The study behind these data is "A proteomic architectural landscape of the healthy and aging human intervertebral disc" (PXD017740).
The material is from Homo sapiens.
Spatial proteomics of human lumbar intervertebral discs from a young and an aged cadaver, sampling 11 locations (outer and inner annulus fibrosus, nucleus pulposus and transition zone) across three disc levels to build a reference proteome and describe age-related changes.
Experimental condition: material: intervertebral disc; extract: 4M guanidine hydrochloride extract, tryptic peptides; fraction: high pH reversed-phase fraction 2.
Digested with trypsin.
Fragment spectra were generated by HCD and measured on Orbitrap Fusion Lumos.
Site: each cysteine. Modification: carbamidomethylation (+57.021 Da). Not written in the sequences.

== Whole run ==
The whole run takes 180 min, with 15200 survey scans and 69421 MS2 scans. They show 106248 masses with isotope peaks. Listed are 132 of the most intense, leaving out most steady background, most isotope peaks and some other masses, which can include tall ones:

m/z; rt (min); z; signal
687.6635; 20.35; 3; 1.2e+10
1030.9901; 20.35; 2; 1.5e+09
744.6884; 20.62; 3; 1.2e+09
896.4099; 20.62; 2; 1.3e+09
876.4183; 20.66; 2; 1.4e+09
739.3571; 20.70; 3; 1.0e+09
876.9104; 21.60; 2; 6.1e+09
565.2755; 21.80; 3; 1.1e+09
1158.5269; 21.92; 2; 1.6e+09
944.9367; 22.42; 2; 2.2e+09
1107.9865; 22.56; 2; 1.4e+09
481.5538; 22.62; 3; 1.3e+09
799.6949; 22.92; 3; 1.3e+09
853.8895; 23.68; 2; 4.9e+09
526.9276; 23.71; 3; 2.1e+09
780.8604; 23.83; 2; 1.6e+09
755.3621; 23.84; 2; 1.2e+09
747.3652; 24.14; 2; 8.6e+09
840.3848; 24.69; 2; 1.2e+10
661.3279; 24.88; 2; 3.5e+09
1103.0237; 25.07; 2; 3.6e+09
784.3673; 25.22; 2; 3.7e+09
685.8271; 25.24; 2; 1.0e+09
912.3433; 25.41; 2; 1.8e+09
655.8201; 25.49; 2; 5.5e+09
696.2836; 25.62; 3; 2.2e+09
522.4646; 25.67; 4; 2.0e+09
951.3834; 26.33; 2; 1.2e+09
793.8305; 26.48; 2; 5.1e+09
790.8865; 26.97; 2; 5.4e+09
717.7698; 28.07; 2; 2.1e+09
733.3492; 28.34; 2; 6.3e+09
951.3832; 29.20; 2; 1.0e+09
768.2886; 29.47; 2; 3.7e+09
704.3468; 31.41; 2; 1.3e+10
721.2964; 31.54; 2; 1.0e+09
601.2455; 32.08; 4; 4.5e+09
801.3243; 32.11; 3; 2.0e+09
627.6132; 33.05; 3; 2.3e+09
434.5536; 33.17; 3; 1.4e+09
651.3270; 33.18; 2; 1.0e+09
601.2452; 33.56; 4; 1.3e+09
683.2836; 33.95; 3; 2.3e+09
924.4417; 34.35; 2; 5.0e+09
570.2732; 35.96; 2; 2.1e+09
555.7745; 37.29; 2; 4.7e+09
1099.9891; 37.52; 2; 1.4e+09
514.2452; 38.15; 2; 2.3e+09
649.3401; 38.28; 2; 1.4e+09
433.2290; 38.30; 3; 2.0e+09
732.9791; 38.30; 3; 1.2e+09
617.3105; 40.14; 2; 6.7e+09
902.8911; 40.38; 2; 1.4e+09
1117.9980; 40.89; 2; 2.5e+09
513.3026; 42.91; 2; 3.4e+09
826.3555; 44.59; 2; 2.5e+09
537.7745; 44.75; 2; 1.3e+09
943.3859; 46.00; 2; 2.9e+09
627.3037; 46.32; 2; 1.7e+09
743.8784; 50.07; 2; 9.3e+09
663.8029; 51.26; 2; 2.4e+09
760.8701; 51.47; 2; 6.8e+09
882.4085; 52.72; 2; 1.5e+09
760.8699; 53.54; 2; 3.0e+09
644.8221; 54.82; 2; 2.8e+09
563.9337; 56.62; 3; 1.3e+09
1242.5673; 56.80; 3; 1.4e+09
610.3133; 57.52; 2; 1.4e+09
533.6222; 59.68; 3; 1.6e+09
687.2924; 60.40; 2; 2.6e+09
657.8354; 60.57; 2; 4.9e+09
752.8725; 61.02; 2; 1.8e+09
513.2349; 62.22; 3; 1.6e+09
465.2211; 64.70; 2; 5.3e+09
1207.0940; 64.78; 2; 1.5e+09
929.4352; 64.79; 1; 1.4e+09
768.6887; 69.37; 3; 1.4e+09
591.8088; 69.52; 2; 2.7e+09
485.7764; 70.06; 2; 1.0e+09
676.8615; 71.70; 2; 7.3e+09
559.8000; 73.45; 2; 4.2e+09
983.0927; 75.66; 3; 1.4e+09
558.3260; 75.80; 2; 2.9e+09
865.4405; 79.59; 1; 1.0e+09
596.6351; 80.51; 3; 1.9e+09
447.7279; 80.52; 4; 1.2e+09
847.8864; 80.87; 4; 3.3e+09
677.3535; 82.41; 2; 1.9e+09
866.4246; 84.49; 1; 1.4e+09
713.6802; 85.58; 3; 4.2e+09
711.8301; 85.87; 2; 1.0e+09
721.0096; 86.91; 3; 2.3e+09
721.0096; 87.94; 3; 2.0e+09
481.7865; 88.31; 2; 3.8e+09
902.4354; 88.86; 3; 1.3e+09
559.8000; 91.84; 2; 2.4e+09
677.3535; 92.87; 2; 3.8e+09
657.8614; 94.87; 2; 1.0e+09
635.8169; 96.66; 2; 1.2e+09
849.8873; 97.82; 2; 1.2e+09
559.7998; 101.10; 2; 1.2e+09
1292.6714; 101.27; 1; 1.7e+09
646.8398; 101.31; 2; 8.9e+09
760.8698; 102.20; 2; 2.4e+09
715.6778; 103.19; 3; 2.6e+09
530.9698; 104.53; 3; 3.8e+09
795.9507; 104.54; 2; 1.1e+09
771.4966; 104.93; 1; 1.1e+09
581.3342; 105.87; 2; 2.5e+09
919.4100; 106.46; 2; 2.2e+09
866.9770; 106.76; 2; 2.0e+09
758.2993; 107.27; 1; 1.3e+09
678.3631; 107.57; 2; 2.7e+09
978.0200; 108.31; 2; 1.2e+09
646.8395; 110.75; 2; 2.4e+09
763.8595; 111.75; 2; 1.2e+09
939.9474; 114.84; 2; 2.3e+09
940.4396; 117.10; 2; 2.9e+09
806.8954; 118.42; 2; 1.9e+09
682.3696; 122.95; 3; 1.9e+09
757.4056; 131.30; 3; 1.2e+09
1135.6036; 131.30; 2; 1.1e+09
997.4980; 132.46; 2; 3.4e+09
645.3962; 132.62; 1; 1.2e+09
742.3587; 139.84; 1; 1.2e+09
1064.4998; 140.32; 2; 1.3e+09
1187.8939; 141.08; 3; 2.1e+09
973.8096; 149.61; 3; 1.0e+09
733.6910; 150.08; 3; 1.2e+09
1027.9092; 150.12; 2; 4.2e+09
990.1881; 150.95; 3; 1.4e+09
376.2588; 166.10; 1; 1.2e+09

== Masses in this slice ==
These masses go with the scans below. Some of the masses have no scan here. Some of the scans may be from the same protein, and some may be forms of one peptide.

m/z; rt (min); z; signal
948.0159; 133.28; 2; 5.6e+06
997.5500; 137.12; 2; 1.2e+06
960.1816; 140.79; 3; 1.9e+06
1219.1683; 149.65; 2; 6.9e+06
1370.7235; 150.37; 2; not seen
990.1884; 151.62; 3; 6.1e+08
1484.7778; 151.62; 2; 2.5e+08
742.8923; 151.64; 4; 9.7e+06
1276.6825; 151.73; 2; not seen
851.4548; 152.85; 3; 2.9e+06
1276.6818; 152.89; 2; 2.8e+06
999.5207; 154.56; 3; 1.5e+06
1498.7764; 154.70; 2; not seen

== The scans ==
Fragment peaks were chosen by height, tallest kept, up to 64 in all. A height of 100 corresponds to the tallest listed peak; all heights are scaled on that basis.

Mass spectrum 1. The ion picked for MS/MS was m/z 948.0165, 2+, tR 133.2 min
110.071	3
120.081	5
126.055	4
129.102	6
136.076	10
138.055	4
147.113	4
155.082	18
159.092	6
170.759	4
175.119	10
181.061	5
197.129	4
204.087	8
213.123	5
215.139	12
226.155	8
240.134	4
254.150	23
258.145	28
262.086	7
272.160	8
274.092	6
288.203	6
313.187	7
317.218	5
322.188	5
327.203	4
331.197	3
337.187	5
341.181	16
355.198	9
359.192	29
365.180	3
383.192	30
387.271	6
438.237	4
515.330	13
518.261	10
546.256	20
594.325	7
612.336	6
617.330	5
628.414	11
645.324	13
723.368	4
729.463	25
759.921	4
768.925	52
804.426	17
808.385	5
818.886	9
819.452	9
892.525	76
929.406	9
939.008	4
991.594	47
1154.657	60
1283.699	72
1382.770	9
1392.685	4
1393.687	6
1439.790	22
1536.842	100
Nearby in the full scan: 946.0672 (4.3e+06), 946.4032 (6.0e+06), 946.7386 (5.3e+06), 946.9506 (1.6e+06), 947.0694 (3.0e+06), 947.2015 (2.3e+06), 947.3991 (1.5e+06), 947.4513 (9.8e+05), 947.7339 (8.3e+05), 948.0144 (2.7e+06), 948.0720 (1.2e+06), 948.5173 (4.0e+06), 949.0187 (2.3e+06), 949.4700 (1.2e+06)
Peak assignments:
y1: 175.119
y2: 288.203
y3: 387.271
y4: 515.330
y5: 628.414
y6: 729.463
y7: 892.525
y8: 991.594
y9: 1154.657
y10: 1283.699
y11: 1382.770
y12: 1439.790
y13: 1536.842
y13^2: 768.925
y14^2: 819.452
b3: 258.145
b4: 359.192
b7: 612.336
y13-H2O^2: 759.921
b3-H2O: 240.134
b4-H2O: 341.181
b5-H2O: 438.237
b7-H2O: 594.325
b8-H2O: 723.368
a4: 331.197
prec-H2O^2: 939.008
int PG: 155.082
int LT-H2O: 197.129
int LT: 215.139
int PGV: 254.150
int GLT: 272.160
int TPGV: 355.198
int PGVE: 383.192
int PGVEY: 546.256
int PGVEYV: 645.324
imm(Y): 136.076
ID: SGLTPGVEYVYTIQVLR - firm, 99%
From: Fibronectin (FN1, P02751)

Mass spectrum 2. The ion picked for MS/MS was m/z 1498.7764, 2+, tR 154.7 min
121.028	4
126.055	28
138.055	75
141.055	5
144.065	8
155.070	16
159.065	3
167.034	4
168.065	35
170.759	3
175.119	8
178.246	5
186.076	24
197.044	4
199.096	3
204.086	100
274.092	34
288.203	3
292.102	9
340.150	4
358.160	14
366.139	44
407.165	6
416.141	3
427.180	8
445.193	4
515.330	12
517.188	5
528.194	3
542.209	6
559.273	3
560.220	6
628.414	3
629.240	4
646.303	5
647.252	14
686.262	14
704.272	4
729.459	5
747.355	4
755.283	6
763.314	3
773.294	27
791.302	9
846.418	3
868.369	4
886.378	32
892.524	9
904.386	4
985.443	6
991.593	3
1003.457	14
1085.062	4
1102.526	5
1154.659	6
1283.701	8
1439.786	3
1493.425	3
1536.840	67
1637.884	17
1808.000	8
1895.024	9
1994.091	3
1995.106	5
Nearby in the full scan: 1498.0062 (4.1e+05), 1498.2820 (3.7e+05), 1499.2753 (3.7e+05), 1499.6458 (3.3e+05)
Compared with scan 1, the neutral mass is about 1101.52 Da heavier. Recurring here: scan 1's y5, y6, y7, y8, y9, y10, y12 and y13.
Peak assignments:
y1: 175.119
y2: 288.203
y4: 515.330
y5: 628.414
y6: 729.459
y7: 892.524
y8: 991.593
y9: 1154.659
y10: 1283.701
y12: 1439.786
y13: 1536.840
y14: 1637.884
y16: 1808.000
y17: 1895.024
y18: 1994.091
b3: 358.160
b4: 445.193
b5: 560.220
b6: 647.252
b7: 704.272
b8: 791.302
b9: 904.386
b10: 1003.457
b11: 1102.526
b3-H2O: 340.150
b4-H2O: 427.180
b5-H2O: 542.209
b6-H2O: 629.240
b7-H2O: 686.262
b8-H2O: 773.294
b9-H2O: 886.378
b10-H2O: 985.443
a8: 763.314
y18 M+1: 1995.106
ID: [+27.9949]-EVTSDSGSIVVSGLTPGVEYVYTIQVLR - good, 90%
From: Fibronectin (FN1, P02751)

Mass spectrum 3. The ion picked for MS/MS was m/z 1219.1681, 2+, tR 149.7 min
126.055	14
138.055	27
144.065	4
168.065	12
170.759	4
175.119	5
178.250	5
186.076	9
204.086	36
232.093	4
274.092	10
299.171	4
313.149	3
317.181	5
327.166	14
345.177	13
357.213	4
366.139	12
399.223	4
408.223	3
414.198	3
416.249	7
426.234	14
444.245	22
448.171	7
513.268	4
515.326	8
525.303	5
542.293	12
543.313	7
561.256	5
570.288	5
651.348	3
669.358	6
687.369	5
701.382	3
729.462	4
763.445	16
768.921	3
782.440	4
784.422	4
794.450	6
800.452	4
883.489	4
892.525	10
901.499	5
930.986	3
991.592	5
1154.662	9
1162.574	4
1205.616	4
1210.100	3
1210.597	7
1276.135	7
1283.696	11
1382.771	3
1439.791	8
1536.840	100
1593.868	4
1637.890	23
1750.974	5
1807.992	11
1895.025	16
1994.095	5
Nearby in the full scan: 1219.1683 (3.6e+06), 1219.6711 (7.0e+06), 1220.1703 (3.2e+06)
Compared with scan 1, this peptide measures about 542.30 Da heavier. The peaks in common include that scan's y4, y6, y7, y8, y11, y12, y13 and y13^2. Shifted by that mass: scan 1's b3 to 800.452 (b9 here), b4 to 901.499 (b10 here).
Peak assignments:
y1: 175.119
y4: 515.326
y6: 729.462
y7: 892.525
y8: 991.592
y11: 1382.771
y12: 1439.791
y13: 1536.840
y13^2: 768.921
y14: 1637.890
y15: 1750.974
y16: 1807.992
y17: 1895.025
y18: 1994.095
b3: 232.093
b4: 345.177
b5: 444.245
b6: 543.313
b8: 687.369
b9: 800.452
b10: 901.499
b4-H2O: 327.166
b5-H2O: 426.234
b6-H2O: 525.303
b8-H2O: 669.358
b9-H2O: 782.440
b10-H2O: 883.489
a4: 317.181
a5: 416.249
int GSIV: 357.213
ID: SGSIVVSGLTPGVEYVYTIQVLR - firm, 99%
From: Fibronectin (FN1, P02751)

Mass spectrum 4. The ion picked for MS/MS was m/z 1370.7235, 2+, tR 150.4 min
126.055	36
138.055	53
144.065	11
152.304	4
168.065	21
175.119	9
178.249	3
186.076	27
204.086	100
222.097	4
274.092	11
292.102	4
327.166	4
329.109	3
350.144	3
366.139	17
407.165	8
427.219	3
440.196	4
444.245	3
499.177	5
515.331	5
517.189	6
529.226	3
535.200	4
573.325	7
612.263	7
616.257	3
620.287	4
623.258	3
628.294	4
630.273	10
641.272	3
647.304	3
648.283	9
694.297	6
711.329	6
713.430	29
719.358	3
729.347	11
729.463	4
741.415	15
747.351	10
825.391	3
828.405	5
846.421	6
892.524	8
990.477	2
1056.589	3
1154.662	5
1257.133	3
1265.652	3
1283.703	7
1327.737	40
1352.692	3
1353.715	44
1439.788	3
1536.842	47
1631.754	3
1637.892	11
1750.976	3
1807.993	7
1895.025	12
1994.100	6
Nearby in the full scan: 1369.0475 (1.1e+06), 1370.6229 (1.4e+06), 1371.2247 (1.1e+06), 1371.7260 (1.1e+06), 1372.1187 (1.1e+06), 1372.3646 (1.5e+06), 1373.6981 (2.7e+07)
Relative to scan 3, this peptide measures about 303.11 Da heavier. The peaks in common include scan 3's y7, y12, y13, y14, y15, y16, y17 and y18. Shifted by that mass: scan 3's b3 to 535.200 (b6 here), b4 to 648.283 (b7 here), b5 to 747.351 (b8 here), b6 to 846.421 (b9 here), b8 to 990.477 (b11 here).
Peak assignments:
y1: 175.119
y4: 515.331
y6: 729.463
y7: 892.524
y9: 1154.662
y10: 1283.703
y12: 1439.788
y13: 1536.842
y14: 1637.892
y15: 1750.976
y16: 1807.993
y17: 1895.025
y18: 1994.100
b6: 535.200
b7: 648.283
b8: 747.351
b9: 846.421
b11: 990.477
b6-H2O: 517.189
b7-H2O: 630.273
b8-H2O: 729.347
b9-H2O: 828.405
a7: 620.287
a8: 719.358
ID: TSDSGSIVVSGLTPGVEYVYTIQVLR - firm, 99%
From: Fibronectin (FN1, P02751)

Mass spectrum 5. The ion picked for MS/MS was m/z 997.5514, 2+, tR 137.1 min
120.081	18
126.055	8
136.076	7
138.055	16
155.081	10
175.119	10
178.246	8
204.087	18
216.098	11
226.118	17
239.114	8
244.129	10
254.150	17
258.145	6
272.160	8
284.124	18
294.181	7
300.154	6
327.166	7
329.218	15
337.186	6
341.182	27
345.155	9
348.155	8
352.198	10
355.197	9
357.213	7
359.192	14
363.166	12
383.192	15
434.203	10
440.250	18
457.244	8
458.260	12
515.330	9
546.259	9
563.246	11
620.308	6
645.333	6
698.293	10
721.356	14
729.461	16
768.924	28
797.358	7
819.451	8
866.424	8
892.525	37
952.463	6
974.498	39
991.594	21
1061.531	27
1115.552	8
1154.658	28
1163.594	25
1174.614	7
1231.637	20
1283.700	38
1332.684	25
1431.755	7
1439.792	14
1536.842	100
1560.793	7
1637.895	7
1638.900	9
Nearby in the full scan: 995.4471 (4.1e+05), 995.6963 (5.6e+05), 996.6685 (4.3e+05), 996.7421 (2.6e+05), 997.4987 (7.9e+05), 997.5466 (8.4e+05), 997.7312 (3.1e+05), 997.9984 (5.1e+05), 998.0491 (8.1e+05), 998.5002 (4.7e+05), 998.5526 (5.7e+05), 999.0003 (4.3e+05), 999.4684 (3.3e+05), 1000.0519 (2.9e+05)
Compared with scan 1, the neutral mass is about 99.07 Da heavier. Shared peaks include that scan's y7, y8, y9, y10, y12, y13, y13^2 and y14^2. Shifted by that mass: scan 1's b3 to 357.213 (b4 here), b4 to 458.260 (b5 here).
Peak assignments:
y1: 175.119
y4: 515.330
y6: 729.461
y7: 892.525
y8: 991.594
y9: 1154.658
y10: 1283.700
y12: 1439.792
y13: 1536.842
y13^2: 768.924
y14: 1637.895
y14^2: 819.451
b3: 244.129
b4: 357.213
b5: 458.260
b3-H2O: 226.118
b5-H2O: 440.250
a4: 329.218
int PG: 155.081
int PGV: 254.150
int SGL: 258.145
int GLT: 272.160
int TPGV: 355.197
int SGLT: 359.192
int PGVE: 383.192
int PGVEY: 546.259
imm(Y): 136.076
y14 M+1: 1638.900
ID: VSGLTPGVEYVYTIQVLR - firm, 99%
From: Fibronectin (FN1, P02751)

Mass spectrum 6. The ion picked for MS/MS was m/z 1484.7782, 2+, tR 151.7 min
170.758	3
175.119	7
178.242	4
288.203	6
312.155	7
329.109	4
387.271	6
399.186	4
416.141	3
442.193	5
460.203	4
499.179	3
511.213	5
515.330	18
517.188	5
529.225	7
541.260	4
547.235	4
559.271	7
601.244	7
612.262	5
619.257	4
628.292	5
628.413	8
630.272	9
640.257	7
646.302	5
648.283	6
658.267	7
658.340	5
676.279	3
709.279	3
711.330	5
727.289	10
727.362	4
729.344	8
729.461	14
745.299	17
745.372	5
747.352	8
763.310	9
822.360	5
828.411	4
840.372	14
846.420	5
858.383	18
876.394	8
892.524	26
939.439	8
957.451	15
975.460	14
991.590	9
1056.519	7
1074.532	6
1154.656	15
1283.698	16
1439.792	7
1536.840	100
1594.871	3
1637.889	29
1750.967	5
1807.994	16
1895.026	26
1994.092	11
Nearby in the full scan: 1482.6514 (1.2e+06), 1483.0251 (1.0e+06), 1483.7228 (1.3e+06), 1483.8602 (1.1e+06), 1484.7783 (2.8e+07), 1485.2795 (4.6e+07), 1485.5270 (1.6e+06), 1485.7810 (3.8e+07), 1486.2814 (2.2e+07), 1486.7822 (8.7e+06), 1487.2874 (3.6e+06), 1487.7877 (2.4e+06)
Relative to scan 2, this peptide measures about 28.00 Da lighter. Recurring here: that scan's y9, y10, y12, y13, y14, y16, y17 and y18. Shifted by that mass: that scan's b6 to 619.257, b7 to 676.279, b8 to 763.310, b9 to 876.394, b10 to 975.460.
Peak assignments:
y1: 175.119
y2: 288.203
y3: 387.271
y4: 515.330
y5: 628.413
y6: 729.461
y7: 892.524
y8: 991.590
y9: 1154.656
y10: 1283.698
y12: 1439.792
y13: 1536.840
y14: 1637.889
y15: 1750.967
y16: 1807.994
y17: 1895.026
y18: 1994.092
b6: 619.257
b7: 676.279
b8: 763.310
b9: 876.394
b10: 975.460
b11: 1074.532
b3-H2O: 312.155
b4-H2O: 399.186
b6-H2O: 601.244
b7-H2O: 658.267
b8-H2O: 745.299
b9-H2O: 858.383
b10-H2O: 957.451
b11-H2O: 1056.519
a7: 648.283
ID: EVTSDSGSIVVSGLTPGVEYVYTIQVLR - firm, 99%
From: Fibronectin (FN1, P02751)

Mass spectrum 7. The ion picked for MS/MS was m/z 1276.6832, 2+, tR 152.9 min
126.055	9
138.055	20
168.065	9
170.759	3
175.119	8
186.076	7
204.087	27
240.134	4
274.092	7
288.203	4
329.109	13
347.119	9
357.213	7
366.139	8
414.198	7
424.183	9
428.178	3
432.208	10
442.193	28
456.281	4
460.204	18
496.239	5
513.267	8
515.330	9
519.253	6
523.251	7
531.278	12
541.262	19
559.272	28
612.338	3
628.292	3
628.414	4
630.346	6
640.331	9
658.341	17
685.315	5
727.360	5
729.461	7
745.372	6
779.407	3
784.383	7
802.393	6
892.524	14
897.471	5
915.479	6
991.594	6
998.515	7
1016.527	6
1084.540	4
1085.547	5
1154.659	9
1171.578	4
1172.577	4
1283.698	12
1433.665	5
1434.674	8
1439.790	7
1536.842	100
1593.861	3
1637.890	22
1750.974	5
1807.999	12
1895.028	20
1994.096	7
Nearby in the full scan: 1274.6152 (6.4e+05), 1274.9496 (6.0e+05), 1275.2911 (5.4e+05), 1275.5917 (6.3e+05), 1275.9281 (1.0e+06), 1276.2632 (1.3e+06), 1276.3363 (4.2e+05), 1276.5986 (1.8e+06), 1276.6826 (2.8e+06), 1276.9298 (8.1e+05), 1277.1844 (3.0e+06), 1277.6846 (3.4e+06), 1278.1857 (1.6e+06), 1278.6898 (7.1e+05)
Against scan 3, this peptide measures about 115.03 Da heavier. Shared peaks include scan 3's y8, y12, y13, y14, y15, y16, y17 and y18. Moved by the same mass: that scan's b3 to 347.119 (b4 here), b4 to 460.204 (b5 here), b5 to 559.272 (b6 here), b6 to 658.341 (b7 here), b8 to 802.393 (b9 here).
Peak assignments:
y1: 175.119
y2: 288.203
y4: 515.330
y5: 628.414
y6: 729.461
y7: 892.524
y8: 991.594
y9: 1154.659
y10: 1283.698
y12: 1439.790
y13: 1536.842
y14: 1637.890
y15: 1750.974
y16: 1807.999
y17: 1895.028
y18: 1994.096
b4: 347.119
b5: 460.204
b6: 559.272
b7: 658.341
b8: 745.372
b9: 802.393
b10: 915.479
b11: 1016.527
b4-H2O: 329.109
b5-H2O: 442.193
b6-H2O: 541.262
b7-H2O: 640.331
b8-H2O: 727.360
b9-H2O: 784.383
b10-H2O: 897.471
b11-H2O: 998.515
a5: 432.208
a6: 531.278
a7: 630.346
int GSIV: 357.213
ID: DSGSIVVSGLTPGVEYVYTIQVLR - firm, 99%
From: Fibronectin (FN1, P02751)

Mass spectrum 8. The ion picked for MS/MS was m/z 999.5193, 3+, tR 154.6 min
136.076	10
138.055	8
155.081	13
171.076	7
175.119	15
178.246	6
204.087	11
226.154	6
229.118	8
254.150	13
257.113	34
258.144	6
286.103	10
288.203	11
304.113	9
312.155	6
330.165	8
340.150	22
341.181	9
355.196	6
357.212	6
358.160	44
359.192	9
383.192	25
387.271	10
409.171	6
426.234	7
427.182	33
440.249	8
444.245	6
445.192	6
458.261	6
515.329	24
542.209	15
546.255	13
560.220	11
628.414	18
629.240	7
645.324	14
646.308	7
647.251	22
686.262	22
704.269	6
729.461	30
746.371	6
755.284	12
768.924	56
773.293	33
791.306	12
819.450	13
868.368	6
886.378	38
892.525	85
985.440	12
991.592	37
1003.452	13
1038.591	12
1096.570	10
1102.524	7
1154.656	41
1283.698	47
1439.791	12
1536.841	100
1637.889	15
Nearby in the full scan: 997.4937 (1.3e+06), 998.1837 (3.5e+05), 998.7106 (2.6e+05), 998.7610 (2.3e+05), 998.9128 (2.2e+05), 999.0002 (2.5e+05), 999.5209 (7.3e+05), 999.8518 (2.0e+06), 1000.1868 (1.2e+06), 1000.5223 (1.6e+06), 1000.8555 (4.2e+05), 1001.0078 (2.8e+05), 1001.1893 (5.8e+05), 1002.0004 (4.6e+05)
Same neutral mass as scan 2, at another charge and at about the same time. Recurring here: that scan's y6, y7, y8, y9, y10, y12, y13 and y14.
Peak assignments:
y1: 175.119
y2: 288.203
y3: 387.271
y4: 515.329
y5: 628.414
y6: 729.461
y7: 892.525
y8: 991.592
y9: 1154.656
y10: 1283.698
y12: 1439.791
y13: 1536.841
y13^2: 768.924
y14: 1637.889
y14^2: 819.450
b2: 257.113
b3: 358.160
b4: 445.192
b5: 560.220
b6: 647.251
b7: 704.269
b8: 791.306
b10: 1003.452
b11: 1102.524
b3-H2O: 340.150
b4-H2O: 427.182
b5-H2O: 542.209
b6-H2O: 629.240
b7-H2O: 686.262
b8-H2O: 773.293
b9-H2O: 886.378
b10-H2O: 985.440
a2: 229.118
a3: 330.165
int PG: 155.081
int PGV: 254.150
int GSI: 258.144
int TSD-H2O: 286.103
int TSD: 304.113
int TPGV: 355.196
int GSIV: 357.212
int SGLT: 359.192
int PGVE: 383.192
int PGVEY: 546.255
int PGVEYV: 645.324
imm(Y): 136.076
ID: [+27.9949]-EVTSDSGSIVVSGLTPGVEYVYTIQVLR - good, 90%
From: Fibronectin (FN1, P02751)

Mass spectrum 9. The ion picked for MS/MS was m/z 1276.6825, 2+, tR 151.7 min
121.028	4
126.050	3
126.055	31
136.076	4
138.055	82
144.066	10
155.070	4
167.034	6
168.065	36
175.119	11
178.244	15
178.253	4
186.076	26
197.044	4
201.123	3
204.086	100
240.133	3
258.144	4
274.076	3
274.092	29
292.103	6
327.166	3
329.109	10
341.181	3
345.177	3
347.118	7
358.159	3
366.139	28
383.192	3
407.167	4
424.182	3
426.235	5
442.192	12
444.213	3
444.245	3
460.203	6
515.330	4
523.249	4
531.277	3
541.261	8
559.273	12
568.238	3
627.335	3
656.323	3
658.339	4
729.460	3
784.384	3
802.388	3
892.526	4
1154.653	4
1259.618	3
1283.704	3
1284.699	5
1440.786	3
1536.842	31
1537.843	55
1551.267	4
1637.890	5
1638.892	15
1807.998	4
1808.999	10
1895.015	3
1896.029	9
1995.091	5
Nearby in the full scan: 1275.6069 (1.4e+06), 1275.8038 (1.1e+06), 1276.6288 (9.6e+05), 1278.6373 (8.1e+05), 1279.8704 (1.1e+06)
The same precursor as scan 7. The peaks in common include that scan's y6, y7, y9, y10, y13, y14, y16 and y17.
Peak assignments:
y1: 175.119
y4: 515.330
y6: 729.460
y7: 892.526
y9: 1154.653
y10: 1283.704
y13: 1536.842
y14: 1637.890
y16: 1807.998
y17: 1895.015
b4: 347.118
b5: 460.203
b6: 559.273
b7: 658.339
b9: 802.388
b4-H2O: 329.109
b5-H2O: 442.192
b6-H2O: 541.261
b9-H2O: 784.384
a6: 531.277
int GSI-H2O: 240.133
int GSI: 258.144
int SGSI: 345.177
int PGVE: 383.192
imm(Y): 136.076
y10 M+1: 1284.699
y13 M+1: 1537.843
ID: DSGSIVVSGLTPGVEYVYTIQVLR - firm, 99%
From: Fibronectin (FN1, P02751)

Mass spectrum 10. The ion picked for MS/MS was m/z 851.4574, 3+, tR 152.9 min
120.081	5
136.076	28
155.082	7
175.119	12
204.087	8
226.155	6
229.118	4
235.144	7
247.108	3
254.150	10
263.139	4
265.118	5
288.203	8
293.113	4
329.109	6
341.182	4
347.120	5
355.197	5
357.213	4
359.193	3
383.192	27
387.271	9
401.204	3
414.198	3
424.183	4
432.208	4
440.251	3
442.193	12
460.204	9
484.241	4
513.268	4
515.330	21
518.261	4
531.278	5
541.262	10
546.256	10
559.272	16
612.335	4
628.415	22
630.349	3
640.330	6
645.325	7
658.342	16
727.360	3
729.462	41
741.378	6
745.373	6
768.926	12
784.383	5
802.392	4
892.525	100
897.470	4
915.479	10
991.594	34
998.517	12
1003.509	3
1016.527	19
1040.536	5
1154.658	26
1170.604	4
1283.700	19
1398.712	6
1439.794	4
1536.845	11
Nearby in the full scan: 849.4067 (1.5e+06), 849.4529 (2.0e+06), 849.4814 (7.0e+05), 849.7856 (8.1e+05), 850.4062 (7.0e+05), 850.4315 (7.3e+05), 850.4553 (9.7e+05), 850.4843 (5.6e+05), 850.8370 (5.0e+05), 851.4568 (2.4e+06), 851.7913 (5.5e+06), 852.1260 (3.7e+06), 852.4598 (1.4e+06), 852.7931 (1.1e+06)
The same neutral mass as scan 9, at another charge. Recurring here: that scan's b9, y1, y4, y6, y7, y9, y10 and y13.
Peak assignments:
y1: 175.119
y2: 288.203
y3: 387.271
y4: 515.330
y5: 628.415
y6: 729.462
y7: 892.525
y8: 991.594
y9: 1154.658
y10: 1283.700
y12: 1439.794
y13: 1536.845
y13^2: 768.926
b4: 347.120
b5: 460.204
b6: 559.272
b7: 658.342
b8: 745.373
b9: 802.392
b10: 915.479
b11: 1016.527
b13: 1170.604
b15: 1398.712
b4-H2O: 329.109
b5-H2O: 442.193
b6-H2O: 541.262
b7-H2O: 640.330
b8-H2O: 727.360
b9-H2O: 784.383
b10-H2O: 897.470
b11-H2O: 998.517
a5: 432.208
a6: 531.278
a7: 630.349
int PG: 155.082
int VE: 229.118
int YV-CO: 235.144
int YT-H2O: 247.108
int PGV: 254.150
int YV: 263.139
int YT: 265.118
int EY: 293.113
int TPGV: 355.197
int GSIV: 357.213
int SGLT: 359.193
int PGVE: 383.192
int PGVEY: 546.256
int PGVEYV: 645.325
imm(Y): 136.076
ID: DSGSIVVSGLTPGVEYVYTIQVLR - firm, 99%
From: Fibronectin (FN1, P02751)

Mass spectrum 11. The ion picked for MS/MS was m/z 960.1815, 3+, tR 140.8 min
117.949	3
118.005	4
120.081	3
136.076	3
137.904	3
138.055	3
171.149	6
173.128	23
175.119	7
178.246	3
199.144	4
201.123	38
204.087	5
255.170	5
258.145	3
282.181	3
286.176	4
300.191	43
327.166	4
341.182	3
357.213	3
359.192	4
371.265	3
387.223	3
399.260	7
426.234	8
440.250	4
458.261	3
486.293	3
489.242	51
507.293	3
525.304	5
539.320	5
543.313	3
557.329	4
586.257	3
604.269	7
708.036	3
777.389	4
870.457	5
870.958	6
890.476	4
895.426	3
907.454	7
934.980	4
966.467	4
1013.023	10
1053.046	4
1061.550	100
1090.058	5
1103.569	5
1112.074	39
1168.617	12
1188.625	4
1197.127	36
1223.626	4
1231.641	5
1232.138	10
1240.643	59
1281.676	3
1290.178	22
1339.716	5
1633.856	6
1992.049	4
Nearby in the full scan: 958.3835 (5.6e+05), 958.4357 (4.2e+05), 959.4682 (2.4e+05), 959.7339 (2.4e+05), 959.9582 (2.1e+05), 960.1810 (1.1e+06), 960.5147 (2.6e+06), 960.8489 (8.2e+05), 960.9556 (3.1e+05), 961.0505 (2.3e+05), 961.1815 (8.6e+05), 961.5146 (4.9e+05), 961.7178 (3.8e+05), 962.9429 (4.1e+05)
Peak assignments:
y1: 175.119
y4: 489.242
y5: 604.269
y14^2: 870.457
y15^2: 934.980
y17^2: 1013.023
y18^2: 1061.550
y19^2: 1112.074
y20^2: 1168.617
y21^2: 1197.127
y22^2: 1240.643
y23^2: 1290.178
y24^2: 1339.716
b2: 201.123
b3: 300.191
b4: 399.260
b5: 486.293
b6: 543.313
y5-H2O: 586.257
y18-NH3^2: 1053.046
y19-NH3^2: 1103.569
y22-H2O^2: 1231.641
y22-NH3^2: 1232.138
b3-H2O: 282.181
b6-H2O: 525.304
a2: 173.128
a4: 371.265
int VV-CO: 171.149
int VV: 199.144
int SGL: 258.145
int VVS: 286.176
int VSGL: 357.213
int SGLT: 359.192
imm(Y): 136.076
y14^2 M+1: 870.958
ID: SIVVSGLTPGVEYVYTIQVLRDGQER - firm, 99%
From: Fibronectin (FN1, P02751)

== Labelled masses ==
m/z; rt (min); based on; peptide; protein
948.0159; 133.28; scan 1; SGLTPGVEYVYTIQVLR; FN1
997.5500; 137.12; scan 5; VSGLTPGVEYVYTIQVLR; FN1
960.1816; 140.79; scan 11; SIVVSGLTPGVEYVYTIQVLRDGQER; FN1
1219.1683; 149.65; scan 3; SGSIVVSGLTPGVEYVYTIQVLR; FN1
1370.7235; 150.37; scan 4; TSDSGSIVVSGLTPGVEYVYTIQVLR; FN1
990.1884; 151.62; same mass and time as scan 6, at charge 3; EVTSDSGSIVVSGLTPGVEYVYTIQVLR; FN1
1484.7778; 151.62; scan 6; EVTSDSGSIVVSGLTPGVEYVYTIQVLR; FN1
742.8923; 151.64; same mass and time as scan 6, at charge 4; EVTSDSGSIVVSGLTPGVEYVYTIQVLR; FN1
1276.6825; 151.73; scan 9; DSGSIVVSGLTPGVEYVYTIQVLR; FN1
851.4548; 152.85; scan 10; DSGSIVVSGLTPGVEYVYTIQVLR; FN1
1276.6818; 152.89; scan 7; DSGSIVVSGLTPGVEYVYTIQVLR; FN1
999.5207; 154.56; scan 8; [+27.9949]-EVTSDSGSIVVSGLTPGVEYVYTIQVLR; FN1
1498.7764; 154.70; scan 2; [+27.9949]-EVTSDSGSIVVSGLTPGVEYVYTIQVLR; FN1

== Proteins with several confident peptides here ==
- Scans 1, 2, 3, 4, 5, 6, 7, 8, 9, 10 and 11: 7 peptides of Fibronectin (FN1, P02751). These scans cover residues 1130-1162 of its 2477 residues.